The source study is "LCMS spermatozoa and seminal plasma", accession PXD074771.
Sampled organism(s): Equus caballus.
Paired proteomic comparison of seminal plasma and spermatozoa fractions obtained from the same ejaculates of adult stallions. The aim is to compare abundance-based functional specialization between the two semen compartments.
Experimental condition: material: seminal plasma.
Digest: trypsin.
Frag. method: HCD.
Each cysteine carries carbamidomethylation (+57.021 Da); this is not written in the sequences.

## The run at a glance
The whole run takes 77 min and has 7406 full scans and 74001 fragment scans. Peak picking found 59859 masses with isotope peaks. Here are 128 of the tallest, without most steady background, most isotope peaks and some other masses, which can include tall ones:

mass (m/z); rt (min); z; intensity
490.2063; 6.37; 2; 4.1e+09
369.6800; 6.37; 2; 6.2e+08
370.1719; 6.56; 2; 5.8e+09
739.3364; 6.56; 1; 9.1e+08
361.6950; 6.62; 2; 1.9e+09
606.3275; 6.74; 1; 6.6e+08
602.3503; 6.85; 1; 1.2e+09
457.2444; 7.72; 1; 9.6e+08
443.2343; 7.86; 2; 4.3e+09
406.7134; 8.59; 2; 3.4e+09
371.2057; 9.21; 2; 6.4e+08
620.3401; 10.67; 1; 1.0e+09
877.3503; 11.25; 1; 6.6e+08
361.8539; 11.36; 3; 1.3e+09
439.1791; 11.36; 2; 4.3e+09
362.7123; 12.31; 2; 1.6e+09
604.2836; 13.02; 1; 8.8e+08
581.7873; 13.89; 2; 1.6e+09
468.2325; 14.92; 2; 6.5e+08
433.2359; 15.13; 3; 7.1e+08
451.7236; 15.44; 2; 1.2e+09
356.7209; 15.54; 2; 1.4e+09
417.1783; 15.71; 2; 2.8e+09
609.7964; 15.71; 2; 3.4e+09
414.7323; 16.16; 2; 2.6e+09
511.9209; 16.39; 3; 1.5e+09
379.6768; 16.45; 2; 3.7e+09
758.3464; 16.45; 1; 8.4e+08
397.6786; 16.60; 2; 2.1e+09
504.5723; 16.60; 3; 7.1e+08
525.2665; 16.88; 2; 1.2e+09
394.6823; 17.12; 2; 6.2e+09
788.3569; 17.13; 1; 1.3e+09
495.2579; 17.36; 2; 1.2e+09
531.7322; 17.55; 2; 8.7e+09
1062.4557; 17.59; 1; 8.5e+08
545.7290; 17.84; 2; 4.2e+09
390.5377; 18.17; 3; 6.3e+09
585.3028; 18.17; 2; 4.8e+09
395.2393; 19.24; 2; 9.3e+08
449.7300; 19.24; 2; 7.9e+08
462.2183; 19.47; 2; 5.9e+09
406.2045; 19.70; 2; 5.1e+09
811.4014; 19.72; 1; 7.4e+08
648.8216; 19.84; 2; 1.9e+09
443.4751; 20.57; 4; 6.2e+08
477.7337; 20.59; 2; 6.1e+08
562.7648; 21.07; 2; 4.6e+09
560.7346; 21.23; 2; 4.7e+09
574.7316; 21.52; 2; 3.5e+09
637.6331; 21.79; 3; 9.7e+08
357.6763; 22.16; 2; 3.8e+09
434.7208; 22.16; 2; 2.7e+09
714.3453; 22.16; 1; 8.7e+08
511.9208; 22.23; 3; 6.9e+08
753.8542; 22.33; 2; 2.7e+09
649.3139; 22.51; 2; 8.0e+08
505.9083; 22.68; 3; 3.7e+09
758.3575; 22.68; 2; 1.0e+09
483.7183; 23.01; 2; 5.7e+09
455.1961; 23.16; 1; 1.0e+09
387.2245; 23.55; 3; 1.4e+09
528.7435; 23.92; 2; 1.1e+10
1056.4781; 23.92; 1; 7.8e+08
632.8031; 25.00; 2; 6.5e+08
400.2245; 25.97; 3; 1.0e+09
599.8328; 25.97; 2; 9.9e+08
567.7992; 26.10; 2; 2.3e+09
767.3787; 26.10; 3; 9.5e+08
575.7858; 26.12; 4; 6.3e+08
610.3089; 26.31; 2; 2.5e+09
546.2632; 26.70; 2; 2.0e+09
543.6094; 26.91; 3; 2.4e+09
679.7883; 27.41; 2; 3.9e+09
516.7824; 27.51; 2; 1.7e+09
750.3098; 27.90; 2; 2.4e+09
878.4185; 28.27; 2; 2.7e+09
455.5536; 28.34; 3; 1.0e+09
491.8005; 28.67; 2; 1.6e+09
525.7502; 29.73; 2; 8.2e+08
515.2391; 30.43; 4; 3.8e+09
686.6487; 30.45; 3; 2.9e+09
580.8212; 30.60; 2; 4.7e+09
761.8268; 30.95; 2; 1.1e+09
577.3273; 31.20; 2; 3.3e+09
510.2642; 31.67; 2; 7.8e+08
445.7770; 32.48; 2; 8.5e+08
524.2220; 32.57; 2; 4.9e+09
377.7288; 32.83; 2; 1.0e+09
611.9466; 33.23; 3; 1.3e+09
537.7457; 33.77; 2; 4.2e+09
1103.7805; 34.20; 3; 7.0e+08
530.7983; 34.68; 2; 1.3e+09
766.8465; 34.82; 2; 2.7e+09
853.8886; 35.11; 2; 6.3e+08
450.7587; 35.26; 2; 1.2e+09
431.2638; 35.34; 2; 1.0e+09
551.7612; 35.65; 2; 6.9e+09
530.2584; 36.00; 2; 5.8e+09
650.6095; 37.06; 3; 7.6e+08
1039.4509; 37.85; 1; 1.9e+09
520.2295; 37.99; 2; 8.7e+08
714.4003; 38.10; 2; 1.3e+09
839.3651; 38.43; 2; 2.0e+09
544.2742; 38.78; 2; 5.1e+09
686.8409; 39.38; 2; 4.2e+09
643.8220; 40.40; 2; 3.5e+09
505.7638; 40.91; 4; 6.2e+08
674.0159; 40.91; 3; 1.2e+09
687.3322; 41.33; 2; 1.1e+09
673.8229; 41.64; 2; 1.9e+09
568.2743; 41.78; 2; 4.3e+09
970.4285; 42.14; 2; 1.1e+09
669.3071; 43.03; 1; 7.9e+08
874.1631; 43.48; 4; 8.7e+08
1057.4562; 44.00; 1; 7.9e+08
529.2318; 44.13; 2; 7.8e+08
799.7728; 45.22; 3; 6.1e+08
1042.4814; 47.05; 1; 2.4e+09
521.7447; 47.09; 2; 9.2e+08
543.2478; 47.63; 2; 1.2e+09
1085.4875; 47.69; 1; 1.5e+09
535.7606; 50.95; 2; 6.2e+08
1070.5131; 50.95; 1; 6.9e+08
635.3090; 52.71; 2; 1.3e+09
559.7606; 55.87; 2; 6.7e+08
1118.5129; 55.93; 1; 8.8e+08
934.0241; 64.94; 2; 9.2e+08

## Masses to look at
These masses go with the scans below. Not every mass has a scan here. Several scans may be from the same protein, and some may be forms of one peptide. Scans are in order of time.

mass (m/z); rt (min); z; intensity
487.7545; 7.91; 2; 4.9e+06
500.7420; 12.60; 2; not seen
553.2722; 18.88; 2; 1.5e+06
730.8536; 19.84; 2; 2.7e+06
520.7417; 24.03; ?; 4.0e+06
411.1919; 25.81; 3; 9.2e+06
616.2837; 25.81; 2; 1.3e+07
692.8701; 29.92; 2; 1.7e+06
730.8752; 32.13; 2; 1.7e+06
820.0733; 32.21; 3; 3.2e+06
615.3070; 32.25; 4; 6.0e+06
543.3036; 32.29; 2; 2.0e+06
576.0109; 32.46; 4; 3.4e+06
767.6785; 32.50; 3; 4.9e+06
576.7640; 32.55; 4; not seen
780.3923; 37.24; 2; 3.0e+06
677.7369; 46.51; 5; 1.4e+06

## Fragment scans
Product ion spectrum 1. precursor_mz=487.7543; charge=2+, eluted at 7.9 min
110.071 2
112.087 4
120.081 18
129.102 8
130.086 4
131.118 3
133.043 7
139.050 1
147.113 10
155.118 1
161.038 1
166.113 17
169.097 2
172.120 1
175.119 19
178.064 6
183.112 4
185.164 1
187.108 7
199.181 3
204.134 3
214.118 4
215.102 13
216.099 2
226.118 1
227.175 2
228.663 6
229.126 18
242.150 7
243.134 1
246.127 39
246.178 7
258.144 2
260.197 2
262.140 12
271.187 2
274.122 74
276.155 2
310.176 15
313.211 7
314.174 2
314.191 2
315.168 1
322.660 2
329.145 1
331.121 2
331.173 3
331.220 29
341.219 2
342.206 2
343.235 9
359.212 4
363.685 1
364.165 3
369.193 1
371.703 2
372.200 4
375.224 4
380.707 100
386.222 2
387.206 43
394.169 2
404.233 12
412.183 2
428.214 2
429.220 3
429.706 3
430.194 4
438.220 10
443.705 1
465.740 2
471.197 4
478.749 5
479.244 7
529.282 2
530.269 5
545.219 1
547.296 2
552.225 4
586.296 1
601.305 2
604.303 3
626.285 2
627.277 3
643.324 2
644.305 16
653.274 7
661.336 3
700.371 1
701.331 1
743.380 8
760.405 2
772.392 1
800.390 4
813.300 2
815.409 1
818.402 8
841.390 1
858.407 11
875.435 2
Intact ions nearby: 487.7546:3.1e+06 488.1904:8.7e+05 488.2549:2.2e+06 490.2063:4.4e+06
Peptide call: VDVNTDRR
Match confidence: 99%
Ions assigned: 112.087 -> R-NH3 immonium, 175.119 -> y1+, 187.108 -> a2+, 215.102 -> b2+, 313.211 -> y2-H2O+, 314.174 -> b3+, 314.191 -> y2-NH3+, 315.168 -> int(VNT), 322.660 -> y5-NH3++, 329.145 -> int(DVN), 331.173 -> y5++, 331.220 -> y2+, 371.703 -> y6-H2O++, 380.707 -> y6++, 428.214 -> b4+, 429.220 -> y3-NH3+, 429.706 -> y7-NH3++, 430.194 -> int(DVNT), 438.220 -> y7++, 478.749 -> prec-H2O++, 479.244 -> prec-NH3++, 529.282 -> y4-H2O+, 530.269 -> y4-NH3+, 547.296 -> y4+, 643.324 -> y5-H2O+, 644.305 -> y5-NH3+, 661.336 -> y5+, 743.380 -> y6-NH3+, 760.405 -> y6+, 772.392 -> a7+, 800.390 -> b7+, 858.407 -> y7-NH3+, 875.435 -> y7+
Likely co-fragmented peptide: CCTGMCGK (2+), giving 147.113 -> y1+, 204.134 -> y2+, 364.165 -> y3+, 552.225 -> y5+, 653.274 -> y6+, 813.300 -> y7+

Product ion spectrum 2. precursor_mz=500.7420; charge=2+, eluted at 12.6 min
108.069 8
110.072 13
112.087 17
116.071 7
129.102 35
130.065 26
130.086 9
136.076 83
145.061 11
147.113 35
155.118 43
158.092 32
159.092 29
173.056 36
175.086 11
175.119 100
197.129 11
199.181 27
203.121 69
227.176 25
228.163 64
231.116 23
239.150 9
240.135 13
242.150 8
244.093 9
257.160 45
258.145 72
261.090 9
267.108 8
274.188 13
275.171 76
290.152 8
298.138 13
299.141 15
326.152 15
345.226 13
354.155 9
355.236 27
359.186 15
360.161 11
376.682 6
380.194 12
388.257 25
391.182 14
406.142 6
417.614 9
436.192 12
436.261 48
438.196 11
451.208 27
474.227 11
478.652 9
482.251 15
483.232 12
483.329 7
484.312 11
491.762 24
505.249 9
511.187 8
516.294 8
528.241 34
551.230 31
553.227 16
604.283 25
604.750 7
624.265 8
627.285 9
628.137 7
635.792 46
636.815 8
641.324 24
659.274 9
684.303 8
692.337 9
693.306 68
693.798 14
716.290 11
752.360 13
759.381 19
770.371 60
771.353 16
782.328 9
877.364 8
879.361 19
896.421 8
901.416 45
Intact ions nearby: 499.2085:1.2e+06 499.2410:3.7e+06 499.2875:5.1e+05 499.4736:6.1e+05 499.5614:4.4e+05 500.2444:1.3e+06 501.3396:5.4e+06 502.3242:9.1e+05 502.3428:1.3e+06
Peptide call: VMEIHEDK
Match confidence: 99%
Ions assigned: 110.072 -> H immonium, 129.102 -> y1-H2O+, 130.086 -> y1-NH3+, 147.113 -> y1+, 203.121 -> a2+, 231.116 -> b2+, 360.161 -> b3+, 376.682 -> y6-H2O++, 391.182 -> y3+, 451.208 -> y7++, 528.241 -> y4+, 641.324 -> y5+, 752.360 -> y6-H2O+, 770.371 -> y6+, 901.416 -> y7+

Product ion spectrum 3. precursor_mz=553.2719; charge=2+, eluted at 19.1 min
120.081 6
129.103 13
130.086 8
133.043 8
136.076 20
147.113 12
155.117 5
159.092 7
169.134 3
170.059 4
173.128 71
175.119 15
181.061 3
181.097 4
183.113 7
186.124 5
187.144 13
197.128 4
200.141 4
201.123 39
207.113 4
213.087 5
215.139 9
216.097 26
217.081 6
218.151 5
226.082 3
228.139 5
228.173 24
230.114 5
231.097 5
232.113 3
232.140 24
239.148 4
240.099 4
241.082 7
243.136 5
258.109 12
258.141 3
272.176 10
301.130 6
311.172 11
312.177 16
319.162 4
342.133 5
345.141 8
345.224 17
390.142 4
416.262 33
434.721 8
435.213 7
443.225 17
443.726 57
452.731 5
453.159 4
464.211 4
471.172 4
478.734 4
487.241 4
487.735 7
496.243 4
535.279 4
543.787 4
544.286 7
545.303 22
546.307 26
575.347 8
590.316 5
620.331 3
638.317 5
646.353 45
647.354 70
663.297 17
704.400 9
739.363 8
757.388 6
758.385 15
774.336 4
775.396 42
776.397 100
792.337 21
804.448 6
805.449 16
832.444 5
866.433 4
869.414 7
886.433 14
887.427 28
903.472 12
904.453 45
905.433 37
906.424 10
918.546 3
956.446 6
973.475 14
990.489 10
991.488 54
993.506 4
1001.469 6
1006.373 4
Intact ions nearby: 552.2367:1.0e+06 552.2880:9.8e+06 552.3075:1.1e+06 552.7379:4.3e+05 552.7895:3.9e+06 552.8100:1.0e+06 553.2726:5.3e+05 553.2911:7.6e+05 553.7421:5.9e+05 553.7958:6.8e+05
Peptide call: SLLESQEDGK
Match confidence: 85%
Ions assigned: 129.103 -> y1-H2O+, 130.086 -> y1-NH3+, 147.113 -> y1+, 173.128 -> a2+, 183.113 -> b2-H2O+, 186.124 -> y2-H2O+, 201.123 -> b2+, 319.162 -> y3+, 663.297 -> y6+, 774.336 -> y7-H2O+, 792.337 -> y7+, 905.433 -> y8+, 1001.469 -> y9-NH3+

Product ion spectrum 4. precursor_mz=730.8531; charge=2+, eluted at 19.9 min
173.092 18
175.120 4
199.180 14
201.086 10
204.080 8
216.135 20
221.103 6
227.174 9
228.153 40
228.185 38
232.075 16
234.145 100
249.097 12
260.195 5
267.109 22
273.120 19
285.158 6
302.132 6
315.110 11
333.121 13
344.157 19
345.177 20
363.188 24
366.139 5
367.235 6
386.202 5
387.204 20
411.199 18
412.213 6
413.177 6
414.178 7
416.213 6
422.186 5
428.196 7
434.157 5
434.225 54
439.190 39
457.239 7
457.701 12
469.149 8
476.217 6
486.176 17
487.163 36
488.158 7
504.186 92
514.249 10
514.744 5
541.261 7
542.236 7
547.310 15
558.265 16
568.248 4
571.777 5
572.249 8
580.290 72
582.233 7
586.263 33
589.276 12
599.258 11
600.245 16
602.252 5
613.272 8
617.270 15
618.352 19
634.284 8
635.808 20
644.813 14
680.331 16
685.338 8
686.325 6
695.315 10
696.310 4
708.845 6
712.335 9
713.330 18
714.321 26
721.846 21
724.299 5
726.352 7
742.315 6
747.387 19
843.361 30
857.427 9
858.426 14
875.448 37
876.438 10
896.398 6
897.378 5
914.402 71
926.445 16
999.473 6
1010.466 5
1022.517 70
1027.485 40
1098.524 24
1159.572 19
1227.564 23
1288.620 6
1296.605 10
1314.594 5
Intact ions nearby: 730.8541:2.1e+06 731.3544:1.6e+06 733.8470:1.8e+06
Peptide call: TAEHFQEAIAESK
Match confidence: 99%
Ions assigned: 173.092 -> b2+, 201.086 -> int(AE), 216.135 -> y2-H2O+, 234.145 -> y2+, 249.097 -> int(EH-H2O), 267.109 -> int(EH), 302.132 -> b3+, 345.177 -> y3-H2O+, 363.188 -> y3+, 411.199 -> a4+, 413.177 -> b7-H2O++, 414.178 -> int(EHF), 416.213 -> y4-H2O+, 422.186 -> b7++, 434.225 -> y4+, 439.190 -> b4+, 457.701 -> b8++, 476.217 -> int(FQEA), 514.249 -> b9++, 542.236 -> int(EHFQ), 547.310 -> y5+, 558.265 -> a5+, 568.248 -> b5-H2O+, 571.777 -> y10-NH3++, 580.290 -> y10++, 586.263 -> b5+, 618.352 -> y6+, 635.808 -> y11-H2O++, 644.813 -> y11++, 680.331 -> y12++, 686.325 -> a6+, 696.310 -> b6-H2O+, 714.321 -> b6+, 721.846 -> prec-H2O++, 747.387 -> y7+, 843.361 -> b7+, 857.427 -> y8-H2O+, 858.426 -> y8-NH3+, 875.448 -> y8+, 896.398 -> b8-H2O+, 897.378 -> b8-NH3+, 914.402 -> b8+, 1010.466 -> b9-NH3+, 1022.517 -> y9+, 1027.485 -> b9+, 1098.524 -> b10+, 1159.572 -> y10+, 1227.564 -> b11+, 1288.620 -> y11+, 1314.594 -> b12+

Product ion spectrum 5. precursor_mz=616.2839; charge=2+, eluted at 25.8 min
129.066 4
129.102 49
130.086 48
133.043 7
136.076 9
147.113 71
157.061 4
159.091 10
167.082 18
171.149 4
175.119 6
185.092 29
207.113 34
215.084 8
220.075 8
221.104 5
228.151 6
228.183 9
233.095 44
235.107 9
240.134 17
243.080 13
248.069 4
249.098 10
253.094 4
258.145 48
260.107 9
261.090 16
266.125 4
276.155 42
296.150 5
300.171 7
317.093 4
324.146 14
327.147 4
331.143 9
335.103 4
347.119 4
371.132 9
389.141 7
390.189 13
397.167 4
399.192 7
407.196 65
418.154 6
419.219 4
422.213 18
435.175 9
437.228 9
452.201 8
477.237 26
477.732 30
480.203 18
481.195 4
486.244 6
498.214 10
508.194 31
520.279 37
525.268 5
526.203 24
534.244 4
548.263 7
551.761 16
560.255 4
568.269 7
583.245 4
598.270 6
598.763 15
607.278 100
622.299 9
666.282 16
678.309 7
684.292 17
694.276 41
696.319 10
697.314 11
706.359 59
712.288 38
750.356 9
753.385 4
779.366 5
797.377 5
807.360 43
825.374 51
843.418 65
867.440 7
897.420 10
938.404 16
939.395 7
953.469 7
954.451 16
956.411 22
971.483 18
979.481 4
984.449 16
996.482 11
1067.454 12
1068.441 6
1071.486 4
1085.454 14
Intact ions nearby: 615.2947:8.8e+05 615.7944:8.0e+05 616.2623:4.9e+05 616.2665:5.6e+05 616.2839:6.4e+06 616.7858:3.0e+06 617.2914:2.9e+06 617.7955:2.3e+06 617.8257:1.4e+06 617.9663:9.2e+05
Peptide call: EMQHWIMEK
Match confidence: 99%
Ions assigned: 129.102 -> y1-H2O+, 130.086 -> y1-NH3+, 147.113 -> y1+, 159.091 -> W immonium, 233.095 -> a2+, 243.080 -> b2-H2O+, 258.145 -> y2-H2O+, 260.107 -> int(MQ), 261.090 -> b2+, 266.125 -> int(QH), 276.155 -> y2+, 296.150 -> int(HW-CO), 300.171 -> int(WI), 324.146 -> int(HW), 397.167 -> int(MQH), 407.196 -> y3+, 422.213 -> y6++, 437.228 -> int(HWI), 452.201 -> int(QHW), 477.237 -> y7-H2O++, 477.732 -> y7-NH3++, 486.244 -> y7++, 498.214 -> a4+, 508.194 -> b4-H2O+, 520.279 -> y4+, 526.203 -> b4+, 551.761 -> y8++, 560.255 -> int(WIME), 568.269 -> int(HWIM), 583.245 -> int(MQHW), 607.278 -> prec-H2O++, 684.292 -> a5+, 694.276 -> b5-H2O+, 706.359 -> y5+, 712.288 -> b5+, 797.377 -> a6+, 807.360 -> b6-H2O+, 825.374 -> b6+, 843.418 -> y6+, 938.404 -> b7-H2O+, 953.469 -> y7-H2O+, 954.451 -> y7-NH3+, 956.411 -> b7+, 971.483 -> y7+, 1085.454 -> b8+
Likely co-fragmented peptide: CSSFQNFGER (2+), giving 175.119 -> y1+, 248.069 -> b2+, 335.103 -> b3+, 750.356 -> y6+, 897.420 -> y7+, 984.449 -> y8+, 1071.486 -> y9+

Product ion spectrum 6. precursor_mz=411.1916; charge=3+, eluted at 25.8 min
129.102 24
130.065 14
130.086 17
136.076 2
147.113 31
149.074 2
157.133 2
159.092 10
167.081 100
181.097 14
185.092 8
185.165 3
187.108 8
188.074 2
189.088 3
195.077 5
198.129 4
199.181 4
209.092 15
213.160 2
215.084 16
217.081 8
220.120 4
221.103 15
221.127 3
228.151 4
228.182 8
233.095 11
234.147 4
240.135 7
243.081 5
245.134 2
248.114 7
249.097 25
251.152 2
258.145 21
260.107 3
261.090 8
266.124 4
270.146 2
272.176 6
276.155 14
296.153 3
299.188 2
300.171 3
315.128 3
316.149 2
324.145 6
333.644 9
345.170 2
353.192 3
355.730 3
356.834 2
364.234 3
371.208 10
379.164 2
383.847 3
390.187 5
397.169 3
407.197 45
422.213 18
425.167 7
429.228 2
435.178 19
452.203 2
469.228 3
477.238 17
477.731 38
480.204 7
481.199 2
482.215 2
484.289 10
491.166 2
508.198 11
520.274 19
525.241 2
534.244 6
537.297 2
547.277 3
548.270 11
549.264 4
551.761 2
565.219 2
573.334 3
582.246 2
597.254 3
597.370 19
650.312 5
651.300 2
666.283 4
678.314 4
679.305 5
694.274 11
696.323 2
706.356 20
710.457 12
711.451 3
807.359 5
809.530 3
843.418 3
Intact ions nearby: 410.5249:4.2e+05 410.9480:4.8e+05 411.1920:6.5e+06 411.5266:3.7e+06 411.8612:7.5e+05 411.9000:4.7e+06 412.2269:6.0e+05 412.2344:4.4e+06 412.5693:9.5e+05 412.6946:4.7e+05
Same neutral mass as scan 5, at another charge and at about the same time. Recurring here: that scan's y1+, y2+, y3+, y4+, y5+, y6+, y6++ and y8++.
Peptide call: EMQHWIMEK
Match confidence: 99%
Ions assigned: 129.102 -> y1-H2O+, 130.086 -> y1-NH3+, 147.113 -> y1+, 159.092 -> W immonium, 233.095 -> a2+, 243.081 -> b2-H2O+, 258.145 -> y2-H2O+, 261.090 -> b2+, 276.155 -> y2+, 345.170 -> y5-NH3++, 407.197 -> y3+, 422.213 -> y6++, 452.203 -> int(QHW), 477.238 -> y7-H2O++, 477.731 -> y7-NH3++, 508.198 -> b4-H2O+, 520.274 -> y4+, 551.761 -> y8++, 694.274 -> b5-H2O+, 706.356 -> y5+, 807.359 -> b6-H2O+, 843.418 -> y6+

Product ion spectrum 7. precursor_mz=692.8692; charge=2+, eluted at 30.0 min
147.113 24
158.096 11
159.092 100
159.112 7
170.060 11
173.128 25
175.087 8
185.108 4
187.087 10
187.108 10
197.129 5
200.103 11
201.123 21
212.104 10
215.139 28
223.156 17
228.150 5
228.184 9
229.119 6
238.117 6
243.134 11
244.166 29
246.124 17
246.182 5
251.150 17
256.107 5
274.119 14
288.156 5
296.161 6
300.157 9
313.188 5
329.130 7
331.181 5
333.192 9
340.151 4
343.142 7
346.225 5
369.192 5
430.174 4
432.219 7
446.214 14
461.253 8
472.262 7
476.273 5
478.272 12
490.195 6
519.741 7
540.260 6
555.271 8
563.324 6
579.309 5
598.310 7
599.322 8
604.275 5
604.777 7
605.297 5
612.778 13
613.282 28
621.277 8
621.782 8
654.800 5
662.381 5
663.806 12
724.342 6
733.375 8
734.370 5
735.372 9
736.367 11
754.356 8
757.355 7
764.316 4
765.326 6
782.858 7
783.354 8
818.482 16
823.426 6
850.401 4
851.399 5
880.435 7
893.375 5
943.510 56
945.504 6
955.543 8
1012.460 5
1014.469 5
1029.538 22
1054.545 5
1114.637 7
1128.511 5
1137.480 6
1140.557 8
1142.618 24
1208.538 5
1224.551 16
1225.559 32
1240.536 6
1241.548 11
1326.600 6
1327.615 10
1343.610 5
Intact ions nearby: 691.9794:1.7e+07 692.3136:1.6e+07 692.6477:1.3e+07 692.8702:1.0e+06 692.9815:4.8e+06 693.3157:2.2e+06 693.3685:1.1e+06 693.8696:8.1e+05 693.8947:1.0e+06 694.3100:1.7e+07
Peptide call: EIAQPIQESLEK
Match confidence: 60%
Ions assigned: 147.113 -> y1+, 215.139 -> a2+, 243.134 -> b2+, 296.161 -> b3-H2O+, 472.262 -> y8++, 476.273 -> y4+, 733.375 -> y6+, 943.510 -> y8+, 1054.545 -> y9-NH3+, 1142.618 -> y10+

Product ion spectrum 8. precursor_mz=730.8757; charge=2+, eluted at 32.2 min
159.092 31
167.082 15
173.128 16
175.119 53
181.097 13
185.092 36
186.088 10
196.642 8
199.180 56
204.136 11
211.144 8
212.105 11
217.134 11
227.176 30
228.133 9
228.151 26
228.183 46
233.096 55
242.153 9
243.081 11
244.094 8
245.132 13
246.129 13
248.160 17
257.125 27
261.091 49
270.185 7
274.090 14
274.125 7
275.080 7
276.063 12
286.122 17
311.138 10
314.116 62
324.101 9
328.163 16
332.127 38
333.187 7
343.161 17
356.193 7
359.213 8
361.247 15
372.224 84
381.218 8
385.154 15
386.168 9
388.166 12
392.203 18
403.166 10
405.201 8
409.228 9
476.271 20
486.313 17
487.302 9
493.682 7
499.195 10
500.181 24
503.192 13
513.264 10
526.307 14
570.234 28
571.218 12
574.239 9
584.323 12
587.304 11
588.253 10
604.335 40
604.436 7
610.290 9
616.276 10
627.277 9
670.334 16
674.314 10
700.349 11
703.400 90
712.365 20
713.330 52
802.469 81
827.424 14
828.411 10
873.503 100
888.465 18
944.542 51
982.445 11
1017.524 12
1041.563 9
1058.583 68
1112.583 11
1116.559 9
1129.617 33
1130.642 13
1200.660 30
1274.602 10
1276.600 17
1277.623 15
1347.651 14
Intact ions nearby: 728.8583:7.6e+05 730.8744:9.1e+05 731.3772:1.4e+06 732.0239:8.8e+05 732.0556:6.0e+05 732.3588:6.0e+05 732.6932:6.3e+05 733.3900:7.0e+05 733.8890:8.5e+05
Peptide call: EMAANAAVVQDITK
Match confidence: 99%
Ions assigned: 186.088 -> int(AN), 228.133 -> int(VQ), 233.096 -> a2+, 243.081 -> b2-H2O+, 244.094 -> int(QD), 248.160 -> y2+, 257.125 -> int(AAN), 261.091 -> b2+, 274.125 -> int(MAA), 314.116 -> b3-H2O+, 328.163 -> int(AANA), 332.127 -> b3+, 343.161 -> int(VQD), 356.193 -> int(NAAV), 361.247 -> y3+, 385.154 -> b4-H2O+, 388.166 -> int(MAAN), 403.166 -> b4+, 476.271 -> y4+, 499.195 -> b5-H2O+, 500.181 -> b5-NH3+, 570.234 -> b6-H2O+, 571.218 -> b6-NH3+, 587.304 -> y5-NH3+, 588.253 -> b6+, 604.335 -> y5+, 703.400 -> y6+, 802.469 -> y7+, 873.503 -> y8+, 944.542 -> y9+, 1041.563 -> y10-NH3+, 1058.583 -> y10+, 1112.583 -> y11-NH3+, 1129.617 -> y11+, 1200.660 -> y12+

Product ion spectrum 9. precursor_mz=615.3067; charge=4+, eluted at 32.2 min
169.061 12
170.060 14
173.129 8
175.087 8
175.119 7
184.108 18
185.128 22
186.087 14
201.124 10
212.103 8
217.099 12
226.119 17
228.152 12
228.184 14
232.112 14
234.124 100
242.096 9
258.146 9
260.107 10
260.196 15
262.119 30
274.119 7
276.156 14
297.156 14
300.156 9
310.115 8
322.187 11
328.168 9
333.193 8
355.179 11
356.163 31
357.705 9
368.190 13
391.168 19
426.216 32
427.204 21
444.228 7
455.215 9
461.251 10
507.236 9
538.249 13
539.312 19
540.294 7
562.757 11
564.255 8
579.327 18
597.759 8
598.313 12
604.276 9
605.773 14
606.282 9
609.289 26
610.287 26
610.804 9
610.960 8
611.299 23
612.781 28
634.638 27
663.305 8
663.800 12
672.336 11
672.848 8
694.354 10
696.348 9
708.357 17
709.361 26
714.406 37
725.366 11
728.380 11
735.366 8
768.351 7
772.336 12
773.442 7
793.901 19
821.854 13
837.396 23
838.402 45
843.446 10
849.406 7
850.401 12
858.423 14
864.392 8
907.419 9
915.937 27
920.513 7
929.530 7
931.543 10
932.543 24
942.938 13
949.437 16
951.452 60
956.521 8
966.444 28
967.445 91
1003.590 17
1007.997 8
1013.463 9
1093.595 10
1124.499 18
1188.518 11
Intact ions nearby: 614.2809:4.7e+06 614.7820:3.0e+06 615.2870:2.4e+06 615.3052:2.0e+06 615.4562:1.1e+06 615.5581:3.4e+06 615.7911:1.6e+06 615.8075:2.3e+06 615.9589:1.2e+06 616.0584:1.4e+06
Peptide call: QMIAIADENQNHHLEPEEVLK
Match confidence: 99%
Ions assigned: 232.112 -> a2+, 242.096 -> b2-H2O+, 260.107 -> b2+, 260.196 -> y2+, 300.156 -> int(IAD), 355.179 -> b3-H2O+, 356.163 -> b3-NH3+, 357.705 -> y6++, 426.216 -> b4-H2O+, 427.204 -> b4-NH3+, 444.228 -> b4+, 455.215 -> int(PEEV), 610.804 -> prec-H2O++++, 610.960 -> y15+++, 634.638 -> y16+++, 672.336 -> y17+++, 672.848 -> y11++, 714.406 -> y6+, 725.366 -> b7-H2O+, 793.901 -> y13++, 843.446 -> y7+, 858.423 -> y14++, 864.392 -> b15-NH3++, 907.419 -> y15-NH3++, 915.937 -> y15++, 942.938 -> y16-NH3++, 951.452 -> y16++, 1007.997 -> y17++, 1093.595 -> y9+
Likely co-fragmented peptide: NFEEVAFDEK (2+), giving 262.119 -> b2+, 276.156 -> y2+, 538.249 -> y4+, 609.289 -> y5+, 708.357 -> y6+, 837.396 -> y7+, 966.444 -> y8+

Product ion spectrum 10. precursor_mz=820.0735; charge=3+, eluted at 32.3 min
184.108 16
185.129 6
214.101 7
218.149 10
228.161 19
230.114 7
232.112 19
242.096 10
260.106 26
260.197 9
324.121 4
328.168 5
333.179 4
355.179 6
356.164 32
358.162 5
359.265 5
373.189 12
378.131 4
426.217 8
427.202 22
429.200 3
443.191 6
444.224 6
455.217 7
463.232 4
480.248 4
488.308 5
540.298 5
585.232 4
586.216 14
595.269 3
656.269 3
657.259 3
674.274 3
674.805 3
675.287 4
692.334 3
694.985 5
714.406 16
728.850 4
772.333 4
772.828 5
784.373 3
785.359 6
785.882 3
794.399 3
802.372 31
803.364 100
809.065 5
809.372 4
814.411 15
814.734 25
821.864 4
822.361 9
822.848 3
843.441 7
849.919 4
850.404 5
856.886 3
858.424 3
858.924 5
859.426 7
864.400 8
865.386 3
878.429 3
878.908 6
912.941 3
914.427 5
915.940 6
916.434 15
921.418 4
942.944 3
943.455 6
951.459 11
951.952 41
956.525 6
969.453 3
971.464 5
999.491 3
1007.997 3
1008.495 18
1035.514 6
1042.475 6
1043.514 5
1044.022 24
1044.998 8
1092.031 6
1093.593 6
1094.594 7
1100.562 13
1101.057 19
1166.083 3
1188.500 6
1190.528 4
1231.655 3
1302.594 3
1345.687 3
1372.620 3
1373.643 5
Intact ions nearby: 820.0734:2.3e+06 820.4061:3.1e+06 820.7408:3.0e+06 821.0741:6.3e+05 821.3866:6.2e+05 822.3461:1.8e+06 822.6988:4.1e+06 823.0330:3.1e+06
The same neutral mass as scan 9, in a different charge state and at about the same time. Recurring here: that scan's y2+, y6+, y7+, y9+, y14++, y15++, y16++ and y17++.
Peptide call: QMIAIADENQNHHLEPEEVLK
Match confidence: 99%
Ions assigned: 232.112 -> a2+, 242.096 -> b2-H2O+, 260.106 -> b2+, 260.197 -> y2+, 355.179 -> b3-H2O+, 356.164 -> b3-NH3+, 358.162 -> int(EEV), 359.265 -> y3+, 373.189 -> b3+, 426.217 -> b4-H2O+, 427.202 -> b4-NH3+, 429.200 -> int(IADE), 444.224 -> b4+, 455.217 -> int(PEEV), 488.308 -> y4+, 674.805 -> b12-NH3++, 714.406 -> y6+, 814.411 -> prec-NH3+++, 843.441 -> y7+, 849.919 -> y14-NH3++, 858.424 -> y14++, 858.924 -> y14++ isotope, 859.426 -> y14++ 2nd isotope, 864.400 -> b15-NH3++, 915.940 -> y15++, 921.418 -> b16++, 942.944 -> y16-NH3++, 951.459 -> y16++, 956.525 -> y8+, 969.453 -> b9-NH3+, 999.491 -> y17-NH3++, 1007.997 -> y17++, 1043.514 -> y18++, 1093.593 -> y9+, 1094.594 -> y9+ isotope

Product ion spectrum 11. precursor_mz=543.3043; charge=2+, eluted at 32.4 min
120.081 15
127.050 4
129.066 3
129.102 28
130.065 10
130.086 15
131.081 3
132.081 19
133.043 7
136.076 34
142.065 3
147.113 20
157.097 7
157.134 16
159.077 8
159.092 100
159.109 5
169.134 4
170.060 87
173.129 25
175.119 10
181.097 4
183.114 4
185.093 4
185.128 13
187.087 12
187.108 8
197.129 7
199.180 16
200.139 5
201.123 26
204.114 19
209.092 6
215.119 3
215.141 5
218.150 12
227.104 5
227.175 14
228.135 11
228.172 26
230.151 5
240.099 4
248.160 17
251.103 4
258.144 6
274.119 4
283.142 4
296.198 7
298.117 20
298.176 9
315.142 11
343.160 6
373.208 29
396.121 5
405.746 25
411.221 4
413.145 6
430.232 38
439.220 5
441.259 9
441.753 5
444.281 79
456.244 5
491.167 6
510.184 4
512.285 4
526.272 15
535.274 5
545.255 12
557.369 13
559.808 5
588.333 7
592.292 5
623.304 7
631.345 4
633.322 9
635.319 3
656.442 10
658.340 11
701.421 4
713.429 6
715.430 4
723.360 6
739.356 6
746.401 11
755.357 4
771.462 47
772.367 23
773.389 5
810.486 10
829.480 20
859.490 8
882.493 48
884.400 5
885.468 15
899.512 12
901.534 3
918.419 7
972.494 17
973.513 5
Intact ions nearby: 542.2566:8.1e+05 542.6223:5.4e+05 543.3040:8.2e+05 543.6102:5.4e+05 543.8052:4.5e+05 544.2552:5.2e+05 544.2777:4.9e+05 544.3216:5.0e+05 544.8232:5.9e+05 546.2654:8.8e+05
Peptide call: WQDVLPVTK
Match confidence: 99%
Ions assigned: 129.102 -> y1-H2O+, 130.086 -> y1-NH3+, 147.113 -> y1+, 159.092 -> W immonium, 230.151 -> y2-H2O+, 248.160 -> y2+, 298.117 -> b2-NH3+, 298.176 -> int(PVT), 315.142 -> b2+, 343.160 -> int(QDV), 413.145 -> b3-NH3+, 441.259 -> y8-H2O++, 441.753 -> y8-NH3++, 444.281 -> y4+, 456.244 -> int(QDVL), 557.369 -> y5+, 656.442 -> y6+, 771.462 -> y7+, 882.493 -> y8-NH3+, 899.512 -> y8+
Likely co-fragmented peptide: LSLNIDPDAK (2+), giving 201.123 -> b2+, 218.150 -> y2+, 430.232 -> y4+, 545.255 -> y5+, 658.340 -> y6+, 885.468 -> y8+, 972.494 -> y9+

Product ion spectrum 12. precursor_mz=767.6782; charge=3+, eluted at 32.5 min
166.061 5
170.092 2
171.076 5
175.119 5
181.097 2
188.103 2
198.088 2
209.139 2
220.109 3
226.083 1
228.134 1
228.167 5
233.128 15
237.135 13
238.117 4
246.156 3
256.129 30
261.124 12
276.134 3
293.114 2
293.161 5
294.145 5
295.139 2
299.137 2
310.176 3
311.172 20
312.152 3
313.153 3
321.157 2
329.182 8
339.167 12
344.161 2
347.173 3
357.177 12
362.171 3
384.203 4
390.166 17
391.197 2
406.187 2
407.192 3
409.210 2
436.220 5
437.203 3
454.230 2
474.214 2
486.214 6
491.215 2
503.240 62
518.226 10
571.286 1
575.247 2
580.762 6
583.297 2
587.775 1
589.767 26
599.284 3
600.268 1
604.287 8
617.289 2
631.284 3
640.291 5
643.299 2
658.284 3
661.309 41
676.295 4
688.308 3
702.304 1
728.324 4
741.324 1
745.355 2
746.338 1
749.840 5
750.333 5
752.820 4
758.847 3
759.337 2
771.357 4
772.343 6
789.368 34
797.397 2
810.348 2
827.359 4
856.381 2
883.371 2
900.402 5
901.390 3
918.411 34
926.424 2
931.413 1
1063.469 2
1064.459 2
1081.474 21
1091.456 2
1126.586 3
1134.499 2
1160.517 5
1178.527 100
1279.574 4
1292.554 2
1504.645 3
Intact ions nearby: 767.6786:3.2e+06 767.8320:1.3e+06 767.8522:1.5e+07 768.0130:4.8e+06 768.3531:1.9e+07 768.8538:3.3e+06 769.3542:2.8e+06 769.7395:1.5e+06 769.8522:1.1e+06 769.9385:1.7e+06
Peptide call: VHFQAVDPDGDGHVSWDEYK
Match confidence: 90%
Ions assigned: 209.139 -> a2+, 220.109 -> y3++, 237.135 -> b2+, 310.176 -> y2+, 384.203 -> b3+, 583.297 -> b5+, 688.308 -> b13++, 752.820 -> y13++, 772.343 -> b15-H2O++, 797.397 -> b7+, 810.348 -> y14++, 827.359 -> y6+, 926.424 -> y7+, 1063.469 -> y8+, 1292.554 -> y11+, 1504.645 -> y13+

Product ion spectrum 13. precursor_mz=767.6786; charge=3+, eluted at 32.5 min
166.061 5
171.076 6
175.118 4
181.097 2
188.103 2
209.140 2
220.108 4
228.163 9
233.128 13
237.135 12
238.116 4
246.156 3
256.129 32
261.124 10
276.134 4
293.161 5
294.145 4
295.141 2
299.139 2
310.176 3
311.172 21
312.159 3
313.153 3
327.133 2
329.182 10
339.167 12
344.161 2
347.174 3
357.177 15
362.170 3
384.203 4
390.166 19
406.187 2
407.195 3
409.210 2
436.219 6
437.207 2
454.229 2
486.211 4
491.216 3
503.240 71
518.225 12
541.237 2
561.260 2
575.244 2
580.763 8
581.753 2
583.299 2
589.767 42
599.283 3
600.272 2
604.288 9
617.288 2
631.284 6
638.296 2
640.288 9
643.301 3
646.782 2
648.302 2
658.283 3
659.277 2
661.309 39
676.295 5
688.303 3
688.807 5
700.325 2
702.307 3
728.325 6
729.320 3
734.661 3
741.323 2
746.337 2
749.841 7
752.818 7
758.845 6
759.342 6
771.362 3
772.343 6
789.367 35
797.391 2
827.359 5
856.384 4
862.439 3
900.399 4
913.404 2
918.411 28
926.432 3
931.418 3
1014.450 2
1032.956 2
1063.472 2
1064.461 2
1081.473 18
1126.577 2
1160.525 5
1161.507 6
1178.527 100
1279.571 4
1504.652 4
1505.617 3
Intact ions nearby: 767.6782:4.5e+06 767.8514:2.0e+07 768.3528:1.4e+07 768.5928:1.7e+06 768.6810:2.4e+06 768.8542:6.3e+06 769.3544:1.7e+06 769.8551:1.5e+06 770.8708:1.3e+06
Same precursor as scan 12 and at about the same time. Shared peaks include scan 12's b7+, b13++, y2+, y6+, y7+, y8+, y13+ and y13++.
Peptide call: VHFQAVDPDGDGHVSWDEYK
Match confidence: 90%
Ions assigned: 209.140 -> a2+, 237.135 -> b2+, 310.176 -> y2+, 384.203 -> b3+, 583.299 -> b5+, 646.782 -> y11++, 688.303 -> b13++, 688.807 -> b13++ isotope, 729.320 -> b14-NH3++, 734.661 -> y19+++, 752.818 -> y13++, 772.343 -> b15-H2O++, 797.391 -> b7+, 827.359 -> y6+, 926.432 -> y7+, 1032.956 -> y18++, 1063.472 -> y8+, 1504.652 -> y13+

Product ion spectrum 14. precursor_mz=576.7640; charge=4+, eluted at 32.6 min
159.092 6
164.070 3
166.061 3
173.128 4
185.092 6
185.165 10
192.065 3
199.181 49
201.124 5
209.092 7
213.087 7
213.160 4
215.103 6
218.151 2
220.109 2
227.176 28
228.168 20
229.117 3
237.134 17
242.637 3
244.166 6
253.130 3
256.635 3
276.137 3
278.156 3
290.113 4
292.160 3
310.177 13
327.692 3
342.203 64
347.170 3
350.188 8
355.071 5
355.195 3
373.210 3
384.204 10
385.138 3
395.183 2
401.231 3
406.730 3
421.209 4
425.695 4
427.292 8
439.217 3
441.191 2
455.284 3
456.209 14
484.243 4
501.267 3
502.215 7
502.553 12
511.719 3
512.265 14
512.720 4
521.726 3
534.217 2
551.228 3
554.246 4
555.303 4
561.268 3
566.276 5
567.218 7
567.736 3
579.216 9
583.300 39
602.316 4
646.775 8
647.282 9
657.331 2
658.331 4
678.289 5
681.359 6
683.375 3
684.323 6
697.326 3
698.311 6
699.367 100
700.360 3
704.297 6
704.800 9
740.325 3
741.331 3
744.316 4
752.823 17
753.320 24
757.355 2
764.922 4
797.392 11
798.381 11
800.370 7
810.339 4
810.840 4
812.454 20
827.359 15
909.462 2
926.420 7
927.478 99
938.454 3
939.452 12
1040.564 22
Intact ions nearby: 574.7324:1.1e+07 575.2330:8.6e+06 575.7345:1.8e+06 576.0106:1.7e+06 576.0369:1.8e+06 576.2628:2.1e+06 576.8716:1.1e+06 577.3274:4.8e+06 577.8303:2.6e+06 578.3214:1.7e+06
Peptide call: VHFQAVDPDGDGHVSWDEYK isolated at M+3
Match confidence: 99%
Ions assigned: 159.092 -> W immonium, 220.109 -> y3++, 237.134 -> b2+, 256.635 -> b4++, 310.177 -> y2+, 347.170 -> int(FQA), 384.204 -> b3+, 385.138 -> int(DPDG), 421.209 -> y3-H2O+, 439.217 -> y3+, 502.215 -> y13+++, 502.553 -> y13+++ isotope, 512.265 -> b4+, 554.246 -> y4+, 555.303 -> a5+, 566.276 -> b5-NH3+, 579.216 -> int(PDGDGH), 583.300 -> b5+, 646.775 -> y11++, 647.282 -> y11++ isotope, 704.297 -> y12++, 704.800 -> y12++ isotope, 740.325 -> y5+, 741.331 -> y5+ isotope, 744.316 -> y13-NH3++, 752.823 -> y13++, 753.320 -> y13++ isotope, 797.392 -> b7+, 810.339 -> y14++, 810.840 -> y14++ isotope, 827.359 -> y6+, 926.420 -> y7+

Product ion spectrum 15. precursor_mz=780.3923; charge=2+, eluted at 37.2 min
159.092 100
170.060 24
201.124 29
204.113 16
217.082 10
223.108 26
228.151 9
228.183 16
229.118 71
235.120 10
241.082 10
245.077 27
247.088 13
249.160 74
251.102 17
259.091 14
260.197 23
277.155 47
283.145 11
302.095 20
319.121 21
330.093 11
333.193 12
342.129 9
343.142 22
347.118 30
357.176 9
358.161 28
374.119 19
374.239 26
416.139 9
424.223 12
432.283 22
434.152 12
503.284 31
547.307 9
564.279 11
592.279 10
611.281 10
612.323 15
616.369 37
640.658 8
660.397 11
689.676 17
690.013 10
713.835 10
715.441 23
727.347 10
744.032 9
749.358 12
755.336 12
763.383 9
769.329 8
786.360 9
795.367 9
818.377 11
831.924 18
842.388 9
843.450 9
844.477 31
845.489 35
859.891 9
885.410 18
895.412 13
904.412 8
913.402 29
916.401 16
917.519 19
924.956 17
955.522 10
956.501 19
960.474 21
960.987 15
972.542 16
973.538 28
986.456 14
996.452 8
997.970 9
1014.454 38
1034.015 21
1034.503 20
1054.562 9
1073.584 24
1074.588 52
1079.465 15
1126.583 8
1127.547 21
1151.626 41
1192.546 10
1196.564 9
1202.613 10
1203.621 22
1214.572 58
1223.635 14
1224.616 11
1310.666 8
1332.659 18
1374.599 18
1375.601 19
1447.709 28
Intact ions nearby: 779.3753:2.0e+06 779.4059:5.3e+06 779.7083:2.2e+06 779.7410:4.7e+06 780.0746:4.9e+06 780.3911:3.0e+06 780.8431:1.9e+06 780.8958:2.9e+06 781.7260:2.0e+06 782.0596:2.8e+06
Peptide call: IDEETQEVLENLK
Match confidence: 99%
Ions assigned: 201.124 -> a2+, 229.118 -> b2+, 260.197 -> y2+, 358.161 -> b3+, 374.239 -> y3+, 503.284 -> y4+, 616.369 -> y5+, 715.441 -> y6+, 844.477 -> y7+, 955.522 -> y8-NH3+, 972.542 -> y8+, 1073.584 -> y9+, 1202.613 -> y10+

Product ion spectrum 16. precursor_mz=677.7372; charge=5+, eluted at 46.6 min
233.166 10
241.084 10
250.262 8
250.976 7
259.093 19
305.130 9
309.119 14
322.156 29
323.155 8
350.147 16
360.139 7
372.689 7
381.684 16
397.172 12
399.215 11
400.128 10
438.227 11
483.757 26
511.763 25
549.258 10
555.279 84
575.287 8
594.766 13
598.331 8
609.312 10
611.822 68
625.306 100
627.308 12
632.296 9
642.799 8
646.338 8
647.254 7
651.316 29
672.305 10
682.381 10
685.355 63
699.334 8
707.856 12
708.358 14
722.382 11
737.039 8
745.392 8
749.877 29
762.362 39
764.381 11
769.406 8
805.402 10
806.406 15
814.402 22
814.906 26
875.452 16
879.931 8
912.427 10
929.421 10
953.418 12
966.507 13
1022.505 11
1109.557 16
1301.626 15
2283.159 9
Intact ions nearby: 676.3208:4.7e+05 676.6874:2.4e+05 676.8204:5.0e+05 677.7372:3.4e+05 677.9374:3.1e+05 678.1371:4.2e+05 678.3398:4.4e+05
Peptide call: WYQADKPPSDLLLTEEEFLSFLHPEHSR
Match confidence: 99%
Ions assigned: 241.084 -> int(EE-H2O), 259.093 -> int(EE), 322.156 -> a2+, 350.147 -> b2+, 360.139 -> int(TEE), 381.684 -> y6++, 397.172 -> int(PPSD), 399.215 -> y3+, 438.227 -> y7++, 511.763 -> y8++, 555.279 -> y9++, 594.766 -> b10++, 611.822 -> y10++, 625.306 -> y5+, 642.799 -> b11-NH3++, 647.254 -> b5-NH3+, 651.316 -> b11++, 685.355 -> y11++, 699.334 -> b12-NH3++, 707.856 -> b12++, 708.358 -> b12++ isotope, 749.877 -> y12++, 762.362 -> y6+, 764.381 -> b13++, 805.402 -> y13-H2O++, 806.406 -> b14-NH3++, 814.402 -> y13++, 814.906 -> b14++, 875.452 -> y7+, 1022.505 -> y8+, 1109.557 -> y9+, 1301.626 -> b11+

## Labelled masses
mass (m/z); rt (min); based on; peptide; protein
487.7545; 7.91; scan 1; VDVNTDRR; SDF4
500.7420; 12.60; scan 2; VMEIHEDK; AKAP12
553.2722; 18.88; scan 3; SLLESQEDGK; AKAP12
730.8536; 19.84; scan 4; TAEHFQEAIAESK; SDF4
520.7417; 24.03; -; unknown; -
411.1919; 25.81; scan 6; EMQHWIMEK; SDF4
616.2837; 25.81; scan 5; EMQHWIMEK; SDF4
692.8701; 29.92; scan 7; EIAQPIQESLEK (uncertain); AKAP12, if the peptide is right
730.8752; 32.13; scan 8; EMAANAAVVQDITK; AKAP12
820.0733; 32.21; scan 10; QMIAIADENQNHHLEPEEVLK; SDF4
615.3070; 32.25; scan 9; QMIAIADENQNHHLEPEEVLK; SDF4
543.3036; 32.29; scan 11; WQDVLPVTK; TTC38
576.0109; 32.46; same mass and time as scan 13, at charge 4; VHFQAVDPDGDGHVSWDEYK; SDF4
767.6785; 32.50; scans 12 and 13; VHFQAVDPDGDGHVSWDEYK; SDF4
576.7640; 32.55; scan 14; VHFQAVDPDGDGHVSWDEYK isolated at M+3; SDF4
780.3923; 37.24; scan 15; IDEETQEVLENLK; SDF4
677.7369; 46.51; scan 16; WYQADKPPSDLLLTEEEFLSFLHPEHSR; SDF4

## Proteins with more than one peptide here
- Scans 1, 4, 5, 6, 9, 10, 12, 13, 14, 15 and 16: 7 peptides of 45 kDa calcium-binding protein (SDF4, F6PNM1). These scans cover residues 641-648, 653-694, 720-732, 735-762 and 852-872 of its 893 residues.
- Scans 2, 3 and 8: 3 peptides of A-kinase anchoring protein 12 (AKAP12, A0A3Q2H659). These scans cover residues 110-123, 1156-1163 and 1651-1660 of its 1742 residues. Scan 7 may belong here too.